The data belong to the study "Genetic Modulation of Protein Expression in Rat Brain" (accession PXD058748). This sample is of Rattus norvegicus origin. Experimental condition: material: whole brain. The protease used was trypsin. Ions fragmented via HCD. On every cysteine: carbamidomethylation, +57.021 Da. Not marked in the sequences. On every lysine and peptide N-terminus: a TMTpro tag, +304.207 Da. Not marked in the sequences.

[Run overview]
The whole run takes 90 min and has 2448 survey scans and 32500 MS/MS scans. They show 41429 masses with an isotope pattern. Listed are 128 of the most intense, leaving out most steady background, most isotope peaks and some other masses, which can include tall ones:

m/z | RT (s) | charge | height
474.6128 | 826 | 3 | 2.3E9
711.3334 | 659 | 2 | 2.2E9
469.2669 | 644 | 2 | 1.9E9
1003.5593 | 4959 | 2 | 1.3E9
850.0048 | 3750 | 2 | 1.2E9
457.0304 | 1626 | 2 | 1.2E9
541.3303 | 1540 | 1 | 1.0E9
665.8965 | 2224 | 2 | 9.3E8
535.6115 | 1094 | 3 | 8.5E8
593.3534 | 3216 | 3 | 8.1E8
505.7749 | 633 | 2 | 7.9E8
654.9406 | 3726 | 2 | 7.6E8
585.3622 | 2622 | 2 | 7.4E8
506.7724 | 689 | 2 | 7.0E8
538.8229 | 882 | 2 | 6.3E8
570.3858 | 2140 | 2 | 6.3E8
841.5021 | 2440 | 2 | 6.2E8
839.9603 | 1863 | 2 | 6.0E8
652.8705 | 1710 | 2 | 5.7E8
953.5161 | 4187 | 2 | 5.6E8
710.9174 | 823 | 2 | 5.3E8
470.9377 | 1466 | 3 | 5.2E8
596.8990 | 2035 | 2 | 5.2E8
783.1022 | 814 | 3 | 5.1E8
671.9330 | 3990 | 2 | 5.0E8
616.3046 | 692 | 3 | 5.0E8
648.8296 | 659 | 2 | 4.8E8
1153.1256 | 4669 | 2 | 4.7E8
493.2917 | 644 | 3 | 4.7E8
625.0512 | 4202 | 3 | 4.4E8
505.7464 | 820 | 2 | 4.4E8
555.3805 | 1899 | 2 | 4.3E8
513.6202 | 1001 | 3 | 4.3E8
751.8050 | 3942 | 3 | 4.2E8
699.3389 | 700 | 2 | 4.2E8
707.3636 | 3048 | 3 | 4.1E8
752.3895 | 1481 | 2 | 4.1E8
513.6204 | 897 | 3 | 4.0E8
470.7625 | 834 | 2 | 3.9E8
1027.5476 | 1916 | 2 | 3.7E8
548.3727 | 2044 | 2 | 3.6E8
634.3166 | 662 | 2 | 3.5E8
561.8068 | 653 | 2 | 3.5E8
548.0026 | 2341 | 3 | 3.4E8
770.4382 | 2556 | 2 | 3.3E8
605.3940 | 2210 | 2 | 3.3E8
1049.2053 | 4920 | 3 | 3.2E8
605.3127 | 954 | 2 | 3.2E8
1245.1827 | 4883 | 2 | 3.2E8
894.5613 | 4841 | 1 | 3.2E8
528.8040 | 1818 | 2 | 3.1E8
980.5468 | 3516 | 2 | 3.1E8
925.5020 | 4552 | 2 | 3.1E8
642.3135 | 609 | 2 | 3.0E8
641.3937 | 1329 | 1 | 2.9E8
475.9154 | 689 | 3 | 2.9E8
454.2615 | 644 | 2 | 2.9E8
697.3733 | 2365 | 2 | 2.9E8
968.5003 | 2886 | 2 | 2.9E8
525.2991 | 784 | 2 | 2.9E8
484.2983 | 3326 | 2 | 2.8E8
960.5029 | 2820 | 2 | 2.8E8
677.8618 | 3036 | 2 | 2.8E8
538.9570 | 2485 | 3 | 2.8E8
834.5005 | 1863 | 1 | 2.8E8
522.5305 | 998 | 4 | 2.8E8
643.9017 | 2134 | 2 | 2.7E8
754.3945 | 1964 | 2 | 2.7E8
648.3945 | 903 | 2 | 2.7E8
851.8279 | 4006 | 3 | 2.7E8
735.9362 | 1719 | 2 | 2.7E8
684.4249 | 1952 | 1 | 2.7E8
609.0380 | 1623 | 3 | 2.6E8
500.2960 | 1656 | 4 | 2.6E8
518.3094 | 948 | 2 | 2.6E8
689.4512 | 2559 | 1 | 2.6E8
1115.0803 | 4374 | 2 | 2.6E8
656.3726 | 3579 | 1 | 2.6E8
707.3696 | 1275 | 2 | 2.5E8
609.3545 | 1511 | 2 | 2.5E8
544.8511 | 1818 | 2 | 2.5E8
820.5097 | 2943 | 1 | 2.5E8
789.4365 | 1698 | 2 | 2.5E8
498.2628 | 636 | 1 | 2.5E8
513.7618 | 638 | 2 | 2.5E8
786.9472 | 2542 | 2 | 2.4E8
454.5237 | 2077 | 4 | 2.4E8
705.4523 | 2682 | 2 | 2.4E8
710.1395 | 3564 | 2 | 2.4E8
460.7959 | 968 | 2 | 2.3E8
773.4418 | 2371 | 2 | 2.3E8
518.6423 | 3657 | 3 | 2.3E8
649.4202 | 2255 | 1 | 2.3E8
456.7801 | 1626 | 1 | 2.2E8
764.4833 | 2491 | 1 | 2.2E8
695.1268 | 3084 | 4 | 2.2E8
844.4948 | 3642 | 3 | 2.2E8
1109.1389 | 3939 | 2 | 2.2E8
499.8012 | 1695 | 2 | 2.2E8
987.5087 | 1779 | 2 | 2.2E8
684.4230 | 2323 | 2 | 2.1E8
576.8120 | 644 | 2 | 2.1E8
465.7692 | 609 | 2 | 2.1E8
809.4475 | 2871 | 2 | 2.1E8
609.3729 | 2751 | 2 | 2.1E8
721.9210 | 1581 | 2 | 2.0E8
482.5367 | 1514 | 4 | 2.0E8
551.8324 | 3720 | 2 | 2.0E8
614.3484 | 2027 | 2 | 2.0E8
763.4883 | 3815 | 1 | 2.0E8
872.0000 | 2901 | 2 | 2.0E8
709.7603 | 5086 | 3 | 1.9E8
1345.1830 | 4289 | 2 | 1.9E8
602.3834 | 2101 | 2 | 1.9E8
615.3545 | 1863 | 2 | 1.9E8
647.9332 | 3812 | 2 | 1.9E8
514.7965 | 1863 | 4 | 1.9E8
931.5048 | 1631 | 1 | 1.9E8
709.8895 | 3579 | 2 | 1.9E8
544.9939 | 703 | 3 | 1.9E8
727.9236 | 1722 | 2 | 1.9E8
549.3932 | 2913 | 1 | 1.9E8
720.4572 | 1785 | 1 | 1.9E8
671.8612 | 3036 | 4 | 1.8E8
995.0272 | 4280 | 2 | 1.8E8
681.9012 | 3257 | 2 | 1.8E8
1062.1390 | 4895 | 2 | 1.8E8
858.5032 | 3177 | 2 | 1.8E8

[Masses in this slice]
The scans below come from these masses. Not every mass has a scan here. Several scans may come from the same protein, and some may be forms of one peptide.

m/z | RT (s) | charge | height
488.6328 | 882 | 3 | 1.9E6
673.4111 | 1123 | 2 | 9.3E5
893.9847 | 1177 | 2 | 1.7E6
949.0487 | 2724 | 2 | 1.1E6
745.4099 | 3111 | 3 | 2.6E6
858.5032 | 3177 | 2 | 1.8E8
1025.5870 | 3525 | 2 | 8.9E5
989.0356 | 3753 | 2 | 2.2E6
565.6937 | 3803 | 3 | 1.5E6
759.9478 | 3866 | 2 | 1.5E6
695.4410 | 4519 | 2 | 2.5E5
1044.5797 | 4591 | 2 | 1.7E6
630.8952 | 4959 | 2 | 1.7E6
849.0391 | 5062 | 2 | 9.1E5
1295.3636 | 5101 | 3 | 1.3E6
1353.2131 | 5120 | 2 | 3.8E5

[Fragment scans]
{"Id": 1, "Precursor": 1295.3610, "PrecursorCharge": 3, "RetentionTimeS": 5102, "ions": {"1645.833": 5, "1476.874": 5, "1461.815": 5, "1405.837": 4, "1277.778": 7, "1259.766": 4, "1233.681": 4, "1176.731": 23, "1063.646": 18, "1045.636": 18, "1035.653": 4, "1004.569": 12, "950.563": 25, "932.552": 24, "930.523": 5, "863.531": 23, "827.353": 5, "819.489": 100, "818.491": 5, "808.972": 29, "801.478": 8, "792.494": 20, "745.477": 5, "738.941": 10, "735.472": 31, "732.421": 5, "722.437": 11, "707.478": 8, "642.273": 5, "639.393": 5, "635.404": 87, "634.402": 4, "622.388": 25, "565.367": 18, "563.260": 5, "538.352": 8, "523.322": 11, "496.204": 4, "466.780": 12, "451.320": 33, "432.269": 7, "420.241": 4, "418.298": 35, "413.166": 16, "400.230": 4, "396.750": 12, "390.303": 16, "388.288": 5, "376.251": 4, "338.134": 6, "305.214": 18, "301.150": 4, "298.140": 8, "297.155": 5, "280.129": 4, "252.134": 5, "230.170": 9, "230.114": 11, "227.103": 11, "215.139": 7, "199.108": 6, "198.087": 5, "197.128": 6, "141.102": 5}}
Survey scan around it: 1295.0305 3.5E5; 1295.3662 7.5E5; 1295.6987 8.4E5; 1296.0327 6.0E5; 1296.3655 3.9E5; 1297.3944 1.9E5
Possible peptides:
  LFGLGASLLTQASTLM[Oxidation]SVQPEADTQGQPSPSK 99%
Fragment ions: y1 451.320; y2 538.352; y3 635.404; y4 722.437; y5 819.489; y7 1004.569; y9 1233.681; y13 1645.833; b1 418.298; b2 565.367; b3 622.388; b4 735.472; b5 792.494; b6 863.531; b7 950.563; b8 1063.646; b9 1176.731; b10 1277.778; b11 1405.837; b12 1476.874; y5-H2O 801.478; y6-NH3 930.523; b7-H2O 932.552; b8-H2O 1045.636; b10-H2O 1259.766; a1 390.303; a4 707.478; a8 1035.653; internal LT-H2O 197.128; internal PE-CO 199.108; internal LT 215.139; internal PE 227.103; internal TQ 230.114; internal PEA-H2O 280.129; internal PEA 298.140; internal TQA 301.150; internal PEAD 413.166; internal PEADTQ 642.273; cleaved tag 305.214

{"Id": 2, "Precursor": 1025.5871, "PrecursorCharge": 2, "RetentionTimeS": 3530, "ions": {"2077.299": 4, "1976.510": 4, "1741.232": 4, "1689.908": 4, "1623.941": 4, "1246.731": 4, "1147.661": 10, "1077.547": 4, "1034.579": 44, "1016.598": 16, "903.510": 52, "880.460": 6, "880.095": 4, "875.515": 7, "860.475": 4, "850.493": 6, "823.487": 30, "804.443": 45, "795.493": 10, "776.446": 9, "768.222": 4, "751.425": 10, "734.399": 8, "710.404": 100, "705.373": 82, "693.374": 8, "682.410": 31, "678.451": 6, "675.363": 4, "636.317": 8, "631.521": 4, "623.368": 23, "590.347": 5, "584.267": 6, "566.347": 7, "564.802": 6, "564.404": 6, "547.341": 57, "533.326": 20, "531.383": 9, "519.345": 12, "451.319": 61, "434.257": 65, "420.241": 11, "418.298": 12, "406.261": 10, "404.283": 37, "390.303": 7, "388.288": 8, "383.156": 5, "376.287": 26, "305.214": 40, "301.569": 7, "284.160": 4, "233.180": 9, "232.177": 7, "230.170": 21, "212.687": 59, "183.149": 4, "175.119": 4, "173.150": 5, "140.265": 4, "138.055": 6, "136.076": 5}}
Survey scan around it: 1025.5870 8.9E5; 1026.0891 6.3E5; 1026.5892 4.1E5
Possible peptides:
  VEGDVVLPSVQGDK 99%
Fragment ions: y1 451.319; y2 566.347; y3 623.368; y4 751.425; y5 850.493; y7 1034.579; y8 1147.661; y9 1246.731; b1 404.283; b2 533.326; b3 590.347; b4 705.373; b5 804.443; b6 903.510; b7 1016.598; y4-NH3 734.399; a1 376.287; a5 776.446; a6 875.515; internal PSV 284.160; internal PSVQGD 584.267; cleaved tag 305.214

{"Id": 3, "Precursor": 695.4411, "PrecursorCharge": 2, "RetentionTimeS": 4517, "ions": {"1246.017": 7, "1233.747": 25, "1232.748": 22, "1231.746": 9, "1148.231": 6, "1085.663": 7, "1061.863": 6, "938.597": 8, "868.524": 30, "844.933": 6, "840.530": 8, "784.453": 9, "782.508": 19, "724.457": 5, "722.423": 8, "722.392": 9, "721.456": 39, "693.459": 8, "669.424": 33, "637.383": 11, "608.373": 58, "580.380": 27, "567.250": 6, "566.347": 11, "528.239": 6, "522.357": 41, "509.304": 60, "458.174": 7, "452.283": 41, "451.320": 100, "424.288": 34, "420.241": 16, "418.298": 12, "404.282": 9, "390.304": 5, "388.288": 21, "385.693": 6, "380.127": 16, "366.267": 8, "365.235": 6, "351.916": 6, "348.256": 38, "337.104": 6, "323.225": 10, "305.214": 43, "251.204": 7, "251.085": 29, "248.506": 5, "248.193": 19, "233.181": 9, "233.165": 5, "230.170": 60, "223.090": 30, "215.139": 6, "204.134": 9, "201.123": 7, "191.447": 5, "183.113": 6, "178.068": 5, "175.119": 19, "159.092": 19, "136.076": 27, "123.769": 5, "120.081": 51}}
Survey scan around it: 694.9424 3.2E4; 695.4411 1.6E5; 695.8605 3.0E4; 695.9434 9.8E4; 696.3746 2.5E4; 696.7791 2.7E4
Possible peptides:
  FGVLFAK 99%
Fragment ions: y1 451.320; y2 522.357; y3 669.424; y4 782.508; y6 938.597; b1 452.283; b2 509.304; b3 608.373; b4 721.456; b5 868.524; a1 424.288; a3 580.380; a4 693.459; a5 840.530; imm. F 120.081; cleaved tag 305.214

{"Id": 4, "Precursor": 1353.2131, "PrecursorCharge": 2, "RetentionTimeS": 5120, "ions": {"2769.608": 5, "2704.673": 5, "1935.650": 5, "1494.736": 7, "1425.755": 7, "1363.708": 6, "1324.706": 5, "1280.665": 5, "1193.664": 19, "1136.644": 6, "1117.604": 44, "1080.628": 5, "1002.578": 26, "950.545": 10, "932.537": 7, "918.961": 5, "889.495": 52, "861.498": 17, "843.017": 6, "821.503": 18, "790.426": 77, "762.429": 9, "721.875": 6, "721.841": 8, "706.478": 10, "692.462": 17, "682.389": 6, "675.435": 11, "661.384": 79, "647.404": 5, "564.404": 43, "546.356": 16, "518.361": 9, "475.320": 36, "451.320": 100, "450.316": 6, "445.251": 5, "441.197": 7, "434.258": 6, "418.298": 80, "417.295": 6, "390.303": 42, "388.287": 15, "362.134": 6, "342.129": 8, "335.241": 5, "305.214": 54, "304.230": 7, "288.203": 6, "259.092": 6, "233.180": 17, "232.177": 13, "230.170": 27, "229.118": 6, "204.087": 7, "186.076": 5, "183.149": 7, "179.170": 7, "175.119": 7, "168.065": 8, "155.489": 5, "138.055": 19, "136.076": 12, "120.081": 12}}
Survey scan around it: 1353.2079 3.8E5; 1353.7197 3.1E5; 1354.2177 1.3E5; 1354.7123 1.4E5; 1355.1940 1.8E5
Possible peptides:
  LGADEVIDYTMGSVEEQLK 99%
Fragment ions: y1 451.320; y2 564.404; y3 692.462; y4 821.503; y5 950.545; y7 1136.644; y8 1193.664; y9 1324.706; y10 1425.755; b1 418.298; b2 475.320; b3 546.356; b4 661.384; b5 790.426; b6 889.495; b7 1002.578; b8 1117.604; b9 1280.665; y3-NH3 675.435; y5-H2O 932.537; b10-H2O 1363.708; b11-H2O 1494.736; a1 390.303; a3 518.361; a5 762.429; a6 861.498; internal EV 229.118; internal EE 259.092; imm. Y 136.076; cleaved tag 305.214

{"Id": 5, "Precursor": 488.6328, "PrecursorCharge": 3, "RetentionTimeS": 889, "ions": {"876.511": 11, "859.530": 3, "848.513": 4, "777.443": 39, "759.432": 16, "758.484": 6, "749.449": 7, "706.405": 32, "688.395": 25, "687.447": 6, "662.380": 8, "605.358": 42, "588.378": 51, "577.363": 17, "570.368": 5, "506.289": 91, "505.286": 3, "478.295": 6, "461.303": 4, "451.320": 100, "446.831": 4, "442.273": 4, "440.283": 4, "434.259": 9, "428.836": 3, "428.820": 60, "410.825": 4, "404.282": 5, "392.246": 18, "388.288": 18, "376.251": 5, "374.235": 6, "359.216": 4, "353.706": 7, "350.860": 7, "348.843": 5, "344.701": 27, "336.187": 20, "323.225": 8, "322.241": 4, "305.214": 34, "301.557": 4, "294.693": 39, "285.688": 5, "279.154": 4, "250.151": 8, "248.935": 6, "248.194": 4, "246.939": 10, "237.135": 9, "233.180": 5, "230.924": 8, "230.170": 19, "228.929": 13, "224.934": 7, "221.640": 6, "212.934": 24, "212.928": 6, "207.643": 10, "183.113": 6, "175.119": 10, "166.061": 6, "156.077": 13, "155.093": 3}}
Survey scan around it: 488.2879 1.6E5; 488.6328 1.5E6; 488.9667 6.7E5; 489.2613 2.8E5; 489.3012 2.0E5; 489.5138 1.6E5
Possible peptides:
  SNVTAVHK 99%
Fragment ions: y1 451.320; y2 588.378; y2(2+) 294.693; y3 687.447; y4 758.484; y5 859.530; b1 392.246; b2 506.289; b3 605.358; b4 706.405; b5 777.443; b6 876.511; y2-H2O 570.368; b4-H2O 688.395; b5-H2O 759.432; a2 478.295; a3 577.363; a5 749.449; a6 848.513; internal VH 237.135; cleaved tag 305.214

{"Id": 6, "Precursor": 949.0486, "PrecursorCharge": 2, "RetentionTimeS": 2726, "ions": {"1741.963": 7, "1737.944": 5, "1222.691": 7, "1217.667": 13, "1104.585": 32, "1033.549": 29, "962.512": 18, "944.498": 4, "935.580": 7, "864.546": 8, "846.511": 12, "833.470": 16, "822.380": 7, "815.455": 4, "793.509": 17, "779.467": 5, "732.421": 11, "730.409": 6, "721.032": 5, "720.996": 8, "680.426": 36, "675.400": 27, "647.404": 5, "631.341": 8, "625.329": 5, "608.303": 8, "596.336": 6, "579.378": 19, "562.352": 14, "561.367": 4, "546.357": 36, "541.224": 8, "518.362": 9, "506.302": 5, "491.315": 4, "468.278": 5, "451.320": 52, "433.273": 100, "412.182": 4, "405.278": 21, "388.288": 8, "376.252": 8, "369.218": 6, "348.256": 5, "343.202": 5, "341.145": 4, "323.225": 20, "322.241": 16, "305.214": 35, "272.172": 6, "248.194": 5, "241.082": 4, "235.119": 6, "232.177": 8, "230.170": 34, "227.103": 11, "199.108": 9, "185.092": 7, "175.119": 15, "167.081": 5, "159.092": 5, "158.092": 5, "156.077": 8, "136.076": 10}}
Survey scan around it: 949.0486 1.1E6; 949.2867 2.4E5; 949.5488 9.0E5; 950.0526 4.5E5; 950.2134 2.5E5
Possible peptides:
  QIEGTEAALTQK 99%
Fragment ions: y1 451.320; y2 579.378; y3 680.426; y4 793.509; y5 864.546; y6 935.580; y9 1222.691; b1 433.273; b2 546.357; b3 675.400; b4 732.421; b5 833.470; b6 962.512; b7 1033.549; b8 1104.585; b9 1217.667; y2-H2O 561.367; y2-NH3 562.352; b5-H2O 815.455; b6-H2O 944.498; a1 405.278; a2 518.362; a3 647.404; cleaved tag 305.214

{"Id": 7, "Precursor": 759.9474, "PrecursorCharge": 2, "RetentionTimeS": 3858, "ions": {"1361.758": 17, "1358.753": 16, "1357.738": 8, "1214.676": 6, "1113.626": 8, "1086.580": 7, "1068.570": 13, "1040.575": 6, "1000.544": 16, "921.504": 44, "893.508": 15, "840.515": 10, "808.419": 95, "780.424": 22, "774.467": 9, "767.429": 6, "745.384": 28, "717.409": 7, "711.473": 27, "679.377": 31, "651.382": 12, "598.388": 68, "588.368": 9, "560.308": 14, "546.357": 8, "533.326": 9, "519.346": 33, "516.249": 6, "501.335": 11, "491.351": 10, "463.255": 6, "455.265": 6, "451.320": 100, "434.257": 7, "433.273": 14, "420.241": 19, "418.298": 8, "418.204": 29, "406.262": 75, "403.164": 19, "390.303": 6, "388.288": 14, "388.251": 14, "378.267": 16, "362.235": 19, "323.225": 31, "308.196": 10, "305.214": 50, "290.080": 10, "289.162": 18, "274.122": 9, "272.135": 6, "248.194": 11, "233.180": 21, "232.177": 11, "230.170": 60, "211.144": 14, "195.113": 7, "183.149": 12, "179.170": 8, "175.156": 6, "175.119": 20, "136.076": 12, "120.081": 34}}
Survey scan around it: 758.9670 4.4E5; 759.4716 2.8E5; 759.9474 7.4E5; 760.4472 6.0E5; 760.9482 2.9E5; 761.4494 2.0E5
Possible peptides:
  TLCEIFK 99%
Fragment ions: y1 451.320; y2 598.388; y3 711.473; y4 840.515; y5 1000.544; y6 1113.626; b1 406.262; b2 519.346; b3 679.377; b4 808.419; b5 921.504; b6 1068.570; b2-H2O 501.335; a1 378.267; a2 491.351; a3 651.382; a4 780.424; a5 893.508; a6 1040.575; internal LC 274.122; internal CE 290.080; internal LCE 403.164; internal LCEI 516.249; imm. F 120.081; cleaved tag 305.214

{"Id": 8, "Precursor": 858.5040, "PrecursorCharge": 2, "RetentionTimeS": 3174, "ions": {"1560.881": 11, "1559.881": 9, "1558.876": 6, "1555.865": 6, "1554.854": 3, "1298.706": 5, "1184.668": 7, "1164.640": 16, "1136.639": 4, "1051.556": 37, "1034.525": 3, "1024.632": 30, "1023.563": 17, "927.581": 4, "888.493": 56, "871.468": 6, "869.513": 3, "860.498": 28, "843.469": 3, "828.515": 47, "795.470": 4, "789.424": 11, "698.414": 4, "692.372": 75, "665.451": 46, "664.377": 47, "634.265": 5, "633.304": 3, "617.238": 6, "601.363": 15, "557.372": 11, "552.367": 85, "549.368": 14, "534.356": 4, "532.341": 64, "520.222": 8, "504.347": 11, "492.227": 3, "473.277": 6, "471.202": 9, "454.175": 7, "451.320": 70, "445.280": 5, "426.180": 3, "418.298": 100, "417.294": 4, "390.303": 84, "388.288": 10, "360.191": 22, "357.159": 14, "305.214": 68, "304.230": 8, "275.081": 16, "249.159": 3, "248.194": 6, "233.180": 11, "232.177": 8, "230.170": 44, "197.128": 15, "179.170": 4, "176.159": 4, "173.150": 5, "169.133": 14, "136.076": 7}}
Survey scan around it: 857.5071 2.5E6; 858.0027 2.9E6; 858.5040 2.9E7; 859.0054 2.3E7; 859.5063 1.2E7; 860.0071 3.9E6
Possible peptides:
  INCPVYITK 99%
Fragment ions: y1 451.320; y2 552.367; y3 665.451; y4 828.515; y5 927.581; y6 1024.632; y7 1184.668; y8 1298.706; b1 418.298; b2 532.341; b3 692.372; b4 789.424; b5 888.493; b6 1051.556; b7 1164.640; y2-H2O 534.356; b5-NH3 871.468; b6-NH3 1034.525; a1 390.303; a2 504.347; a3 664.377; a5 860.498; a6 1023.563; a7 1136.639; internal PV-CO 169.133; internal PV 197.128; internal NC 275.081; internal CPV 357.159; internal PVY 360.191; internal NCPV 471.202; internal PVYI 473.277; internal CPVY 520.222; imm. Y 136.076; cleaved tag 305.214

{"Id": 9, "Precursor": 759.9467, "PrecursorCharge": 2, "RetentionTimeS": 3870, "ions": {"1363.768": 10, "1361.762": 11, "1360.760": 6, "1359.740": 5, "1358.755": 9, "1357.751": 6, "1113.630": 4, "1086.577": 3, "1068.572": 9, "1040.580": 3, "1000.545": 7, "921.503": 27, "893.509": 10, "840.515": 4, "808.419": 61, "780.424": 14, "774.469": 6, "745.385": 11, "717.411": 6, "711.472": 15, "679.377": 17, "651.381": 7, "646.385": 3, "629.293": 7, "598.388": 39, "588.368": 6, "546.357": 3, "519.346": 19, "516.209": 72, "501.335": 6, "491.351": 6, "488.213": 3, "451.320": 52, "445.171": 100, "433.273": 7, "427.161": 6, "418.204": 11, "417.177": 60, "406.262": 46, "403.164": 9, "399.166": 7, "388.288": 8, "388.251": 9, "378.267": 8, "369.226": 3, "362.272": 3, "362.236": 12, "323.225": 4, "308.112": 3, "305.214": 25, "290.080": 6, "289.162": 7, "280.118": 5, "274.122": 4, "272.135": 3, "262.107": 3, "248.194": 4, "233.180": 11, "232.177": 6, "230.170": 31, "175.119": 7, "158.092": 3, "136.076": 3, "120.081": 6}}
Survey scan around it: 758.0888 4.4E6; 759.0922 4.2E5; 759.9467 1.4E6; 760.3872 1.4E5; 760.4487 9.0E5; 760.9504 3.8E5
Same precursor as scan 7 and at about the same time. Recurring here: that scan's b5, b6, y1, y2, y3, y4, y5 and y6.
Possible peptides:
  TLCEIFK 99%
Fragment ions: y1 451.320; y2 598.388; y3 711.472; y4 840.515; y5 1000.545; y6 1113.630; b1 406.262; b2 519.346; b3 679.377; b4 808.419; b5 921.503; b6 1068.572; b2-H2O 501.335; a1 378.267; a2 491.351; a3 651.381; a4 780.424; a5 893.509; a6 1040.580; internal LCE 403.164; imm. F 120.081; cleaved tag 305.214

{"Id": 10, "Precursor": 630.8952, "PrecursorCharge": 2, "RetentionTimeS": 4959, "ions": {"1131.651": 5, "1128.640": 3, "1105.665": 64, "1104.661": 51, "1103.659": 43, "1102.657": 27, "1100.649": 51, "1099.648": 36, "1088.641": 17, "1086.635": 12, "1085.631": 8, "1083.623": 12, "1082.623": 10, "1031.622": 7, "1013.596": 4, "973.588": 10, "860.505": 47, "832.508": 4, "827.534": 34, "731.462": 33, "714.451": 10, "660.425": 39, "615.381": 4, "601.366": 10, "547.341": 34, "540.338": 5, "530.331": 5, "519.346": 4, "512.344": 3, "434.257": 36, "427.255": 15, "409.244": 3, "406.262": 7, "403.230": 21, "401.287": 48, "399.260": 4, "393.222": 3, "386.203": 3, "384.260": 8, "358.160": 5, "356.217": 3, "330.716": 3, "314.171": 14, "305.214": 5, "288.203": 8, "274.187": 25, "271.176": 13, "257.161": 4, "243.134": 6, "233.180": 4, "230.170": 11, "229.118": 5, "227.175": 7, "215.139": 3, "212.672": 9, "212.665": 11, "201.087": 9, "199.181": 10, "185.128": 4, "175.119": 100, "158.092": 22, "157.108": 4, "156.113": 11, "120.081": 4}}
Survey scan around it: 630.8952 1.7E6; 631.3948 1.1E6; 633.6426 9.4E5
Possible peptides:
  ELLAELLR 99%
Fragment ions: y1 175.119; y2 288.203; y3 401.287; y4 530.331; y5 601.366; y6 714.451; y7 827.534; b1 434.257; b2 547.341; b3 660.425; b4 731.462; b5 860.505; b6 973.588; y1-H2O 157.108; y1-NH3 158.092; y2-NH3 271.176; y3-NH3 384.260; a1 406.262; a2 519.346; a5 832.508; internal LA 185.128; internal LL-CO 199.181; internal AE 201.087; internal EL-CO 215.139; internal LL 227.175; internal EL 243.134; internal LAE 314.171; internal ELL 356.217; internal LLAE 427.255; cleaved tag 305.214

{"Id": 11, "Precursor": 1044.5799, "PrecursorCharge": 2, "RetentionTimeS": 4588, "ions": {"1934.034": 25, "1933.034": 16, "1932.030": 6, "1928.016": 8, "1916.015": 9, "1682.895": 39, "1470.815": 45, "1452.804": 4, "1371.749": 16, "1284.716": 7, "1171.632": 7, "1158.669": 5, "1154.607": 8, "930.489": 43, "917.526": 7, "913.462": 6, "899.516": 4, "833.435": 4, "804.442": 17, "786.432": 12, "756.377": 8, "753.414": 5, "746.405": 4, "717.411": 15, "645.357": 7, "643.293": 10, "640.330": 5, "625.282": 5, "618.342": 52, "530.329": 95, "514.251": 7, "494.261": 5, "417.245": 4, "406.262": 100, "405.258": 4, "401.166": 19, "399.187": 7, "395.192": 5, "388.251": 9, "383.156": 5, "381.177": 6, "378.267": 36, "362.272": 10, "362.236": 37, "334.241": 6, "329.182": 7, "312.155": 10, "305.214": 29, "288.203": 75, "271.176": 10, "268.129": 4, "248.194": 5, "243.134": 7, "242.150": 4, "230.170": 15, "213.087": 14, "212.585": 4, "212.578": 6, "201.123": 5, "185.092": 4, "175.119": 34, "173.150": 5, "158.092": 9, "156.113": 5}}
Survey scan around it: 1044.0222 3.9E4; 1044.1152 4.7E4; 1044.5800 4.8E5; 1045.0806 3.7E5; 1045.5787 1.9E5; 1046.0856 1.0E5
Possible peptides:
  TPDVSIQLPSTDLEIR 99%
Fragment ions: y1 175.119; y2 288.203; y3 417.245; y4 530.329; y5 645.357; y6 746.405; y7 833.435; y8 930.489; y10 1171.632; y11 1284.716; y12 1371.749; y13 1470.815; y15 1682.895; b1 406.262; b3 618.342; b4 717.411; b5 804.442; b6 917.526; b8 1158.669; y1-NH3 158.092; y2-NH3 271.176; y8-NH3 913.462; y10-NH3 1154.607; y13-H2O 1452.804; b5-H2O 786.432; b6-H2O 899.516; a1 378.267; internal PS 185.092; internal SI 201.123; internal PD 213.087; internal IQ 242.150; internal LE 243.134; internal PDV 312.155; internal SIQ 329.182; internal PDVS 399.187; internal PSTD 401.166; internal PSTDL 514.251; internal PDVSIQ 640.330; internal PSTDLE 643.293; cleaved tag 305.214

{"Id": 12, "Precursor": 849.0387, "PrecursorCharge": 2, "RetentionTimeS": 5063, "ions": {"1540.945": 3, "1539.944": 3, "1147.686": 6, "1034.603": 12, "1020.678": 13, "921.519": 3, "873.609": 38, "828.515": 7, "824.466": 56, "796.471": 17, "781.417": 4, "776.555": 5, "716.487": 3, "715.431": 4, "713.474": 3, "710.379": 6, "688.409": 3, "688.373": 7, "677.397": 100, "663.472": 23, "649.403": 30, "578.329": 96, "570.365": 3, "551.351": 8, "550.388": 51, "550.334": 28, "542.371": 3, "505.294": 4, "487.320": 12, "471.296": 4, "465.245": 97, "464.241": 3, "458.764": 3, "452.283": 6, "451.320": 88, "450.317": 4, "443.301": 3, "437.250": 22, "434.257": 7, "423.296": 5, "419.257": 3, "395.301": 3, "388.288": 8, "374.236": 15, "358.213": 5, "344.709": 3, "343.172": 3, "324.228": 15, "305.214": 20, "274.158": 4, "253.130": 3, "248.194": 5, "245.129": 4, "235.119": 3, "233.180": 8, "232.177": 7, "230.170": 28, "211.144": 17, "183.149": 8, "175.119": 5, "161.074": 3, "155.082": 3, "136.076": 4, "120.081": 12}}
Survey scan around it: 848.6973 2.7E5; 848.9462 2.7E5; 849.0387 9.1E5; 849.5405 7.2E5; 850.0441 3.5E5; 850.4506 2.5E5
Possible peptides:
  CLVFPLIVK 99%
Fragment ions: y1 451.320; y2 550.388; y3 663.472; y4 776.555; y5 873.609; y6 1020.678; b1 465.245; b2 578.329; b3 677.397; b4 824.466; b5 921.519; b6 1034.603; b7 1147.686; a1 437.250; a2 550.334; a3 649.403; a4 796.471; internal PL-CO 183.149; internal PL 211.144; internal FP 245.129; internal PLI 324.228; internal FPL 358.213; internal PLIV 423.296; internal FPLI 471.296; imm. F 120.081; cleaved tag 305.214

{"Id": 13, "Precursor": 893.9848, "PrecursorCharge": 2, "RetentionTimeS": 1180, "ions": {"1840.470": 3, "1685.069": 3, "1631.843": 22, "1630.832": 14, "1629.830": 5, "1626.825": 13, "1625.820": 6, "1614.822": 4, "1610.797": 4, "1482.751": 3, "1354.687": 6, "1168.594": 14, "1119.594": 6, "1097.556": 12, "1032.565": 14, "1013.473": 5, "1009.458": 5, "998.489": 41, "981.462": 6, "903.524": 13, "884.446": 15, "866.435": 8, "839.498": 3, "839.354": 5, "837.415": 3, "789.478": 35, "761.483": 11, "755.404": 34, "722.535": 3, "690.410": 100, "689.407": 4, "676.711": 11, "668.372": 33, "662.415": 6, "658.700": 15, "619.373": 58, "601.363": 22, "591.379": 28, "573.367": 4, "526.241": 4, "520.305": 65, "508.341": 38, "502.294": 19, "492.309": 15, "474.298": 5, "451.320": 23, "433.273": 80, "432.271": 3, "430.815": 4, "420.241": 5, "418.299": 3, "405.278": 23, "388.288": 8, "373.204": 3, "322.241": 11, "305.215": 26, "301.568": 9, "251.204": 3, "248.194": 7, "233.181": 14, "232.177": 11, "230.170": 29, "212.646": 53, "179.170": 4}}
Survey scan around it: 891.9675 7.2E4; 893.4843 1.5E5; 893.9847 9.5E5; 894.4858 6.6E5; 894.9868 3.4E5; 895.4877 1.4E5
Possible peptides:
  QSVAVNESCGK 99%
Fragment ions: y1 451.320; y2 508.341; y3 668.372; y4 755.404; y5 884.446; y6 998.489; y7 1097.556; y8 1168.594; y10 1354.687; b1 433.273; b2 520.305; b3 619.373; b4 690.410; b5 789.478; b6 903.524; b7 1032.565; b8 1119.594; y5-H2O 866.435; y6-NH3 981.462; b2-H2O 502.294; b3-H2O 601.363; a1 405.278; a2 492.309; a3 591.379; a4 662.415; a5 761.483; cleaved tag 305.215

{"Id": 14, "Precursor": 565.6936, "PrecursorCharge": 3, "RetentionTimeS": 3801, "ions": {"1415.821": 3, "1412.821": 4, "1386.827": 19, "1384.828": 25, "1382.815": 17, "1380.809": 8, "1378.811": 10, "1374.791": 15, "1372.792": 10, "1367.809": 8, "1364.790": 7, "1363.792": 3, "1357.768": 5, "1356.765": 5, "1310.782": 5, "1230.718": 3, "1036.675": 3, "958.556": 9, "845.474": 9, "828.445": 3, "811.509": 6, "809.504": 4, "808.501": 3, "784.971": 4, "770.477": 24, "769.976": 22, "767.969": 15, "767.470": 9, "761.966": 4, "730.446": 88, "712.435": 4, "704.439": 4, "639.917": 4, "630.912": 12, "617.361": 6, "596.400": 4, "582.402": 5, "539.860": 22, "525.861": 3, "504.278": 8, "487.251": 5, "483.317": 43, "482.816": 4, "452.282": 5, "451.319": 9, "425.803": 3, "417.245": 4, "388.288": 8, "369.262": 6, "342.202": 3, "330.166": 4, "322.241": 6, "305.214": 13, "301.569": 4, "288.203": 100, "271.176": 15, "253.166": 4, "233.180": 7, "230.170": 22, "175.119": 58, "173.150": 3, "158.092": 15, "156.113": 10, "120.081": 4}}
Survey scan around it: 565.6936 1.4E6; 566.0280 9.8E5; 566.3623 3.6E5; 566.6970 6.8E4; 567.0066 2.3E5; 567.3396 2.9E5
Possible peptides:
  KLDLISELR 99%
Fragment ions: y1 175.119; y2 288.203; y3 417.245; y4 504.278; y5 617.361; y6 730.446; y7 845.474; y8 958.556; b1(2+) 369.262; b2(2+) 425.803; b3(2+) 483.317; b4(2+) 539.860; b5(2+) 596.400; b6(2+) 639.917; b7(2+) 704.439; y1-NH3 158.092; y2-NH3 271.176; y4-NH3 487.251; y6-H2O 712.435; y7-NH3 828.445; b6-H2O(2+) 630.912; internal ISE 330.166; internal LDL 342.202; cleaved tag 305.214

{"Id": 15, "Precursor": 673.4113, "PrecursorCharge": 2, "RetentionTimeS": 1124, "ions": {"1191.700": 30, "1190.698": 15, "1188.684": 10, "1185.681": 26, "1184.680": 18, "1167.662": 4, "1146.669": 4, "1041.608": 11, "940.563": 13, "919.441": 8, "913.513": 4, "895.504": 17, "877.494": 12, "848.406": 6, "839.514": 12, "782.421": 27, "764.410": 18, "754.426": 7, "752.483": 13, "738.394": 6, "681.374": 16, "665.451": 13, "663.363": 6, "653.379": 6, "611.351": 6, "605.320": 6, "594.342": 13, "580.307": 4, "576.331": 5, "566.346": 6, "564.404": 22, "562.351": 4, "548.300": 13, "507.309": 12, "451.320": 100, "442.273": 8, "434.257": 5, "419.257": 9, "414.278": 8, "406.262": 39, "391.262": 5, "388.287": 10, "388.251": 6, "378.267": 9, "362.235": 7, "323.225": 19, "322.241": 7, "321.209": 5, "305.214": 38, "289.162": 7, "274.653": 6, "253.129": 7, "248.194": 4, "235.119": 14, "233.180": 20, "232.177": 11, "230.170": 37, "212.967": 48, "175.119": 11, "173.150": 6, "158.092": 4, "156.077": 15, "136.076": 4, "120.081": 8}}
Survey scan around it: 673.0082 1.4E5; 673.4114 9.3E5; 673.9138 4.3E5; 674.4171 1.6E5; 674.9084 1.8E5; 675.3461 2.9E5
Possible peptides:
  TTSSTLK 85%
  TTSSTIK 10%
Fragment ions under the best match: y1 451.320; y2 564.404; y3 665.451; y4 752.483; y5 839.514; y6 940.563; b1 406.262; b2 507.309; b3 594.342; b4 681.374; b5 782.421; b6 895.504; b3-H2O 576.331; b4-H2O 663.363; b5-H2O 764.410; b6-H2O 877.494; a1 378.267; a3 566.346; a4 653.379; a5 754.426; cleaved tag 305.214

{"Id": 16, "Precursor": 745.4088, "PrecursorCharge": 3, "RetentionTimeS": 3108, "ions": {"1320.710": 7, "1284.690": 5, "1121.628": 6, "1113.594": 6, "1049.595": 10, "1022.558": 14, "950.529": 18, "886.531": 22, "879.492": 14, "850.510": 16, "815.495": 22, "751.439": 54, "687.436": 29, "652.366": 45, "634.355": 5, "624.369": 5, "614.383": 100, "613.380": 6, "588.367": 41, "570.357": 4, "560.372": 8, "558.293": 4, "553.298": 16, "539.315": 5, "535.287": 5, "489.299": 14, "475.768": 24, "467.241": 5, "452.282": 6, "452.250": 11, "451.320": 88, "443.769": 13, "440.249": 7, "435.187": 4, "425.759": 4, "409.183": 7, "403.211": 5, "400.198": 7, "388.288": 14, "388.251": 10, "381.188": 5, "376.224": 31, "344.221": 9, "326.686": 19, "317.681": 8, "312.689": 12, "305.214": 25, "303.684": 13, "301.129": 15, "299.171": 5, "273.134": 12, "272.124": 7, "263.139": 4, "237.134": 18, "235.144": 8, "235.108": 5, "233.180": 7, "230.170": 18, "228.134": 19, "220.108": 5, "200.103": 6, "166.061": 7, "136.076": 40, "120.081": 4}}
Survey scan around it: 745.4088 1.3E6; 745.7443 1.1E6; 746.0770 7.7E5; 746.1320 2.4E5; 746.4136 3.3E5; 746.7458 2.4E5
Possible peptides:
  M[Oxidation]TVVQAYVGDVHYK 99%
Fragment ions: y1 451.320; y2 614.383; y3(2+) 376.224; y4 850.510; y4(2+) 425.759; y6 1022.558; y7 1121.628; y8 1284.690; b1 452.250; b2 553.298; b3 652.366; b4 751.439; b5 879.492; b6 950.529; b7 1113.594; b2-CH4SO 489.299; b2-H2O 535.287; b3-CH4SO 588.367; b3-H2O 634.355; b4-CH4SO 687.436; b5-CH4SO 815.495; b6-CH4SO 886.531; b7-CH4SO 1049.595; b10-CH4SO 1320.710; a3 624.369; internal QA 200.103; internal VQ 228.134; internal AY 235.108; internal YV-CO 235.144; internal VH 237.134; internal YV 263.139; internal VGD 272.124; internal HY-CO 273.134; internal VQA 299.171; internal HY 301.129; internal VHY 400.198; internal GDVH 409.183; internal YVGD 435.187; imm. Y 136.076; cleaved tag 305.214

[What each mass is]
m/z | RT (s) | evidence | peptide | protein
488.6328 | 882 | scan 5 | SNVTAVHK | Idh3a
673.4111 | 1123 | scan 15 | TTSSTLK | Pip5k1c (or a close relative)
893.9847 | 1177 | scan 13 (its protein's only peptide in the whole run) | QSVAVNESCGK | Zyx (rests on one peptide)
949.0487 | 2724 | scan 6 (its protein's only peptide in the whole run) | QIEGTEAALTQK | Jakmip1 (rests on one peptide)
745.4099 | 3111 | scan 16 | M[Oxidation]TVVQAYVGDVHYK | Atp2b2
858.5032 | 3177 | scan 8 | INCPVYITK | Crmp1
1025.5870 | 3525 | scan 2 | VEGDVVLPSVQGDK | Ahnak2
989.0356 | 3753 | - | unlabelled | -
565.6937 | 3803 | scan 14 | KLDLISELR | Washc4
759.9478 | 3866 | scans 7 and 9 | TLCEIFK | Nos1
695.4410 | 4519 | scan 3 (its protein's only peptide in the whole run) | FGVLFAK | Garnl3 (rests on one peptide)
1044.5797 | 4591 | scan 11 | TPDVSIQLPSTDLEIR | Ahnak2
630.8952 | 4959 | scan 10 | ELLAELLR | Tbrg4
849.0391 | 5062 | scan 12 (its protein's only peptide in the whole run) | CLVFPLIVK | Oxa1l (rests on one peptide)
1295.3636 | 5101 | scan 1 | LFGLGASLLTQASTLM[Oxidation]SVQPEADTQGQPSPSK | Bsn
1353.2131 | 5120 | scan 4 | LGADEVIDYTMGSVEEQLK | Rtn4ip1

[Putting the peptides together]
- Scans 2 and 11: 2 peptides of AHNAK nucleoprotein 2 (Ahnak2, A0A8I6AAE1). These scans cover residues 262-275 and 624-639 of its 7434 residues.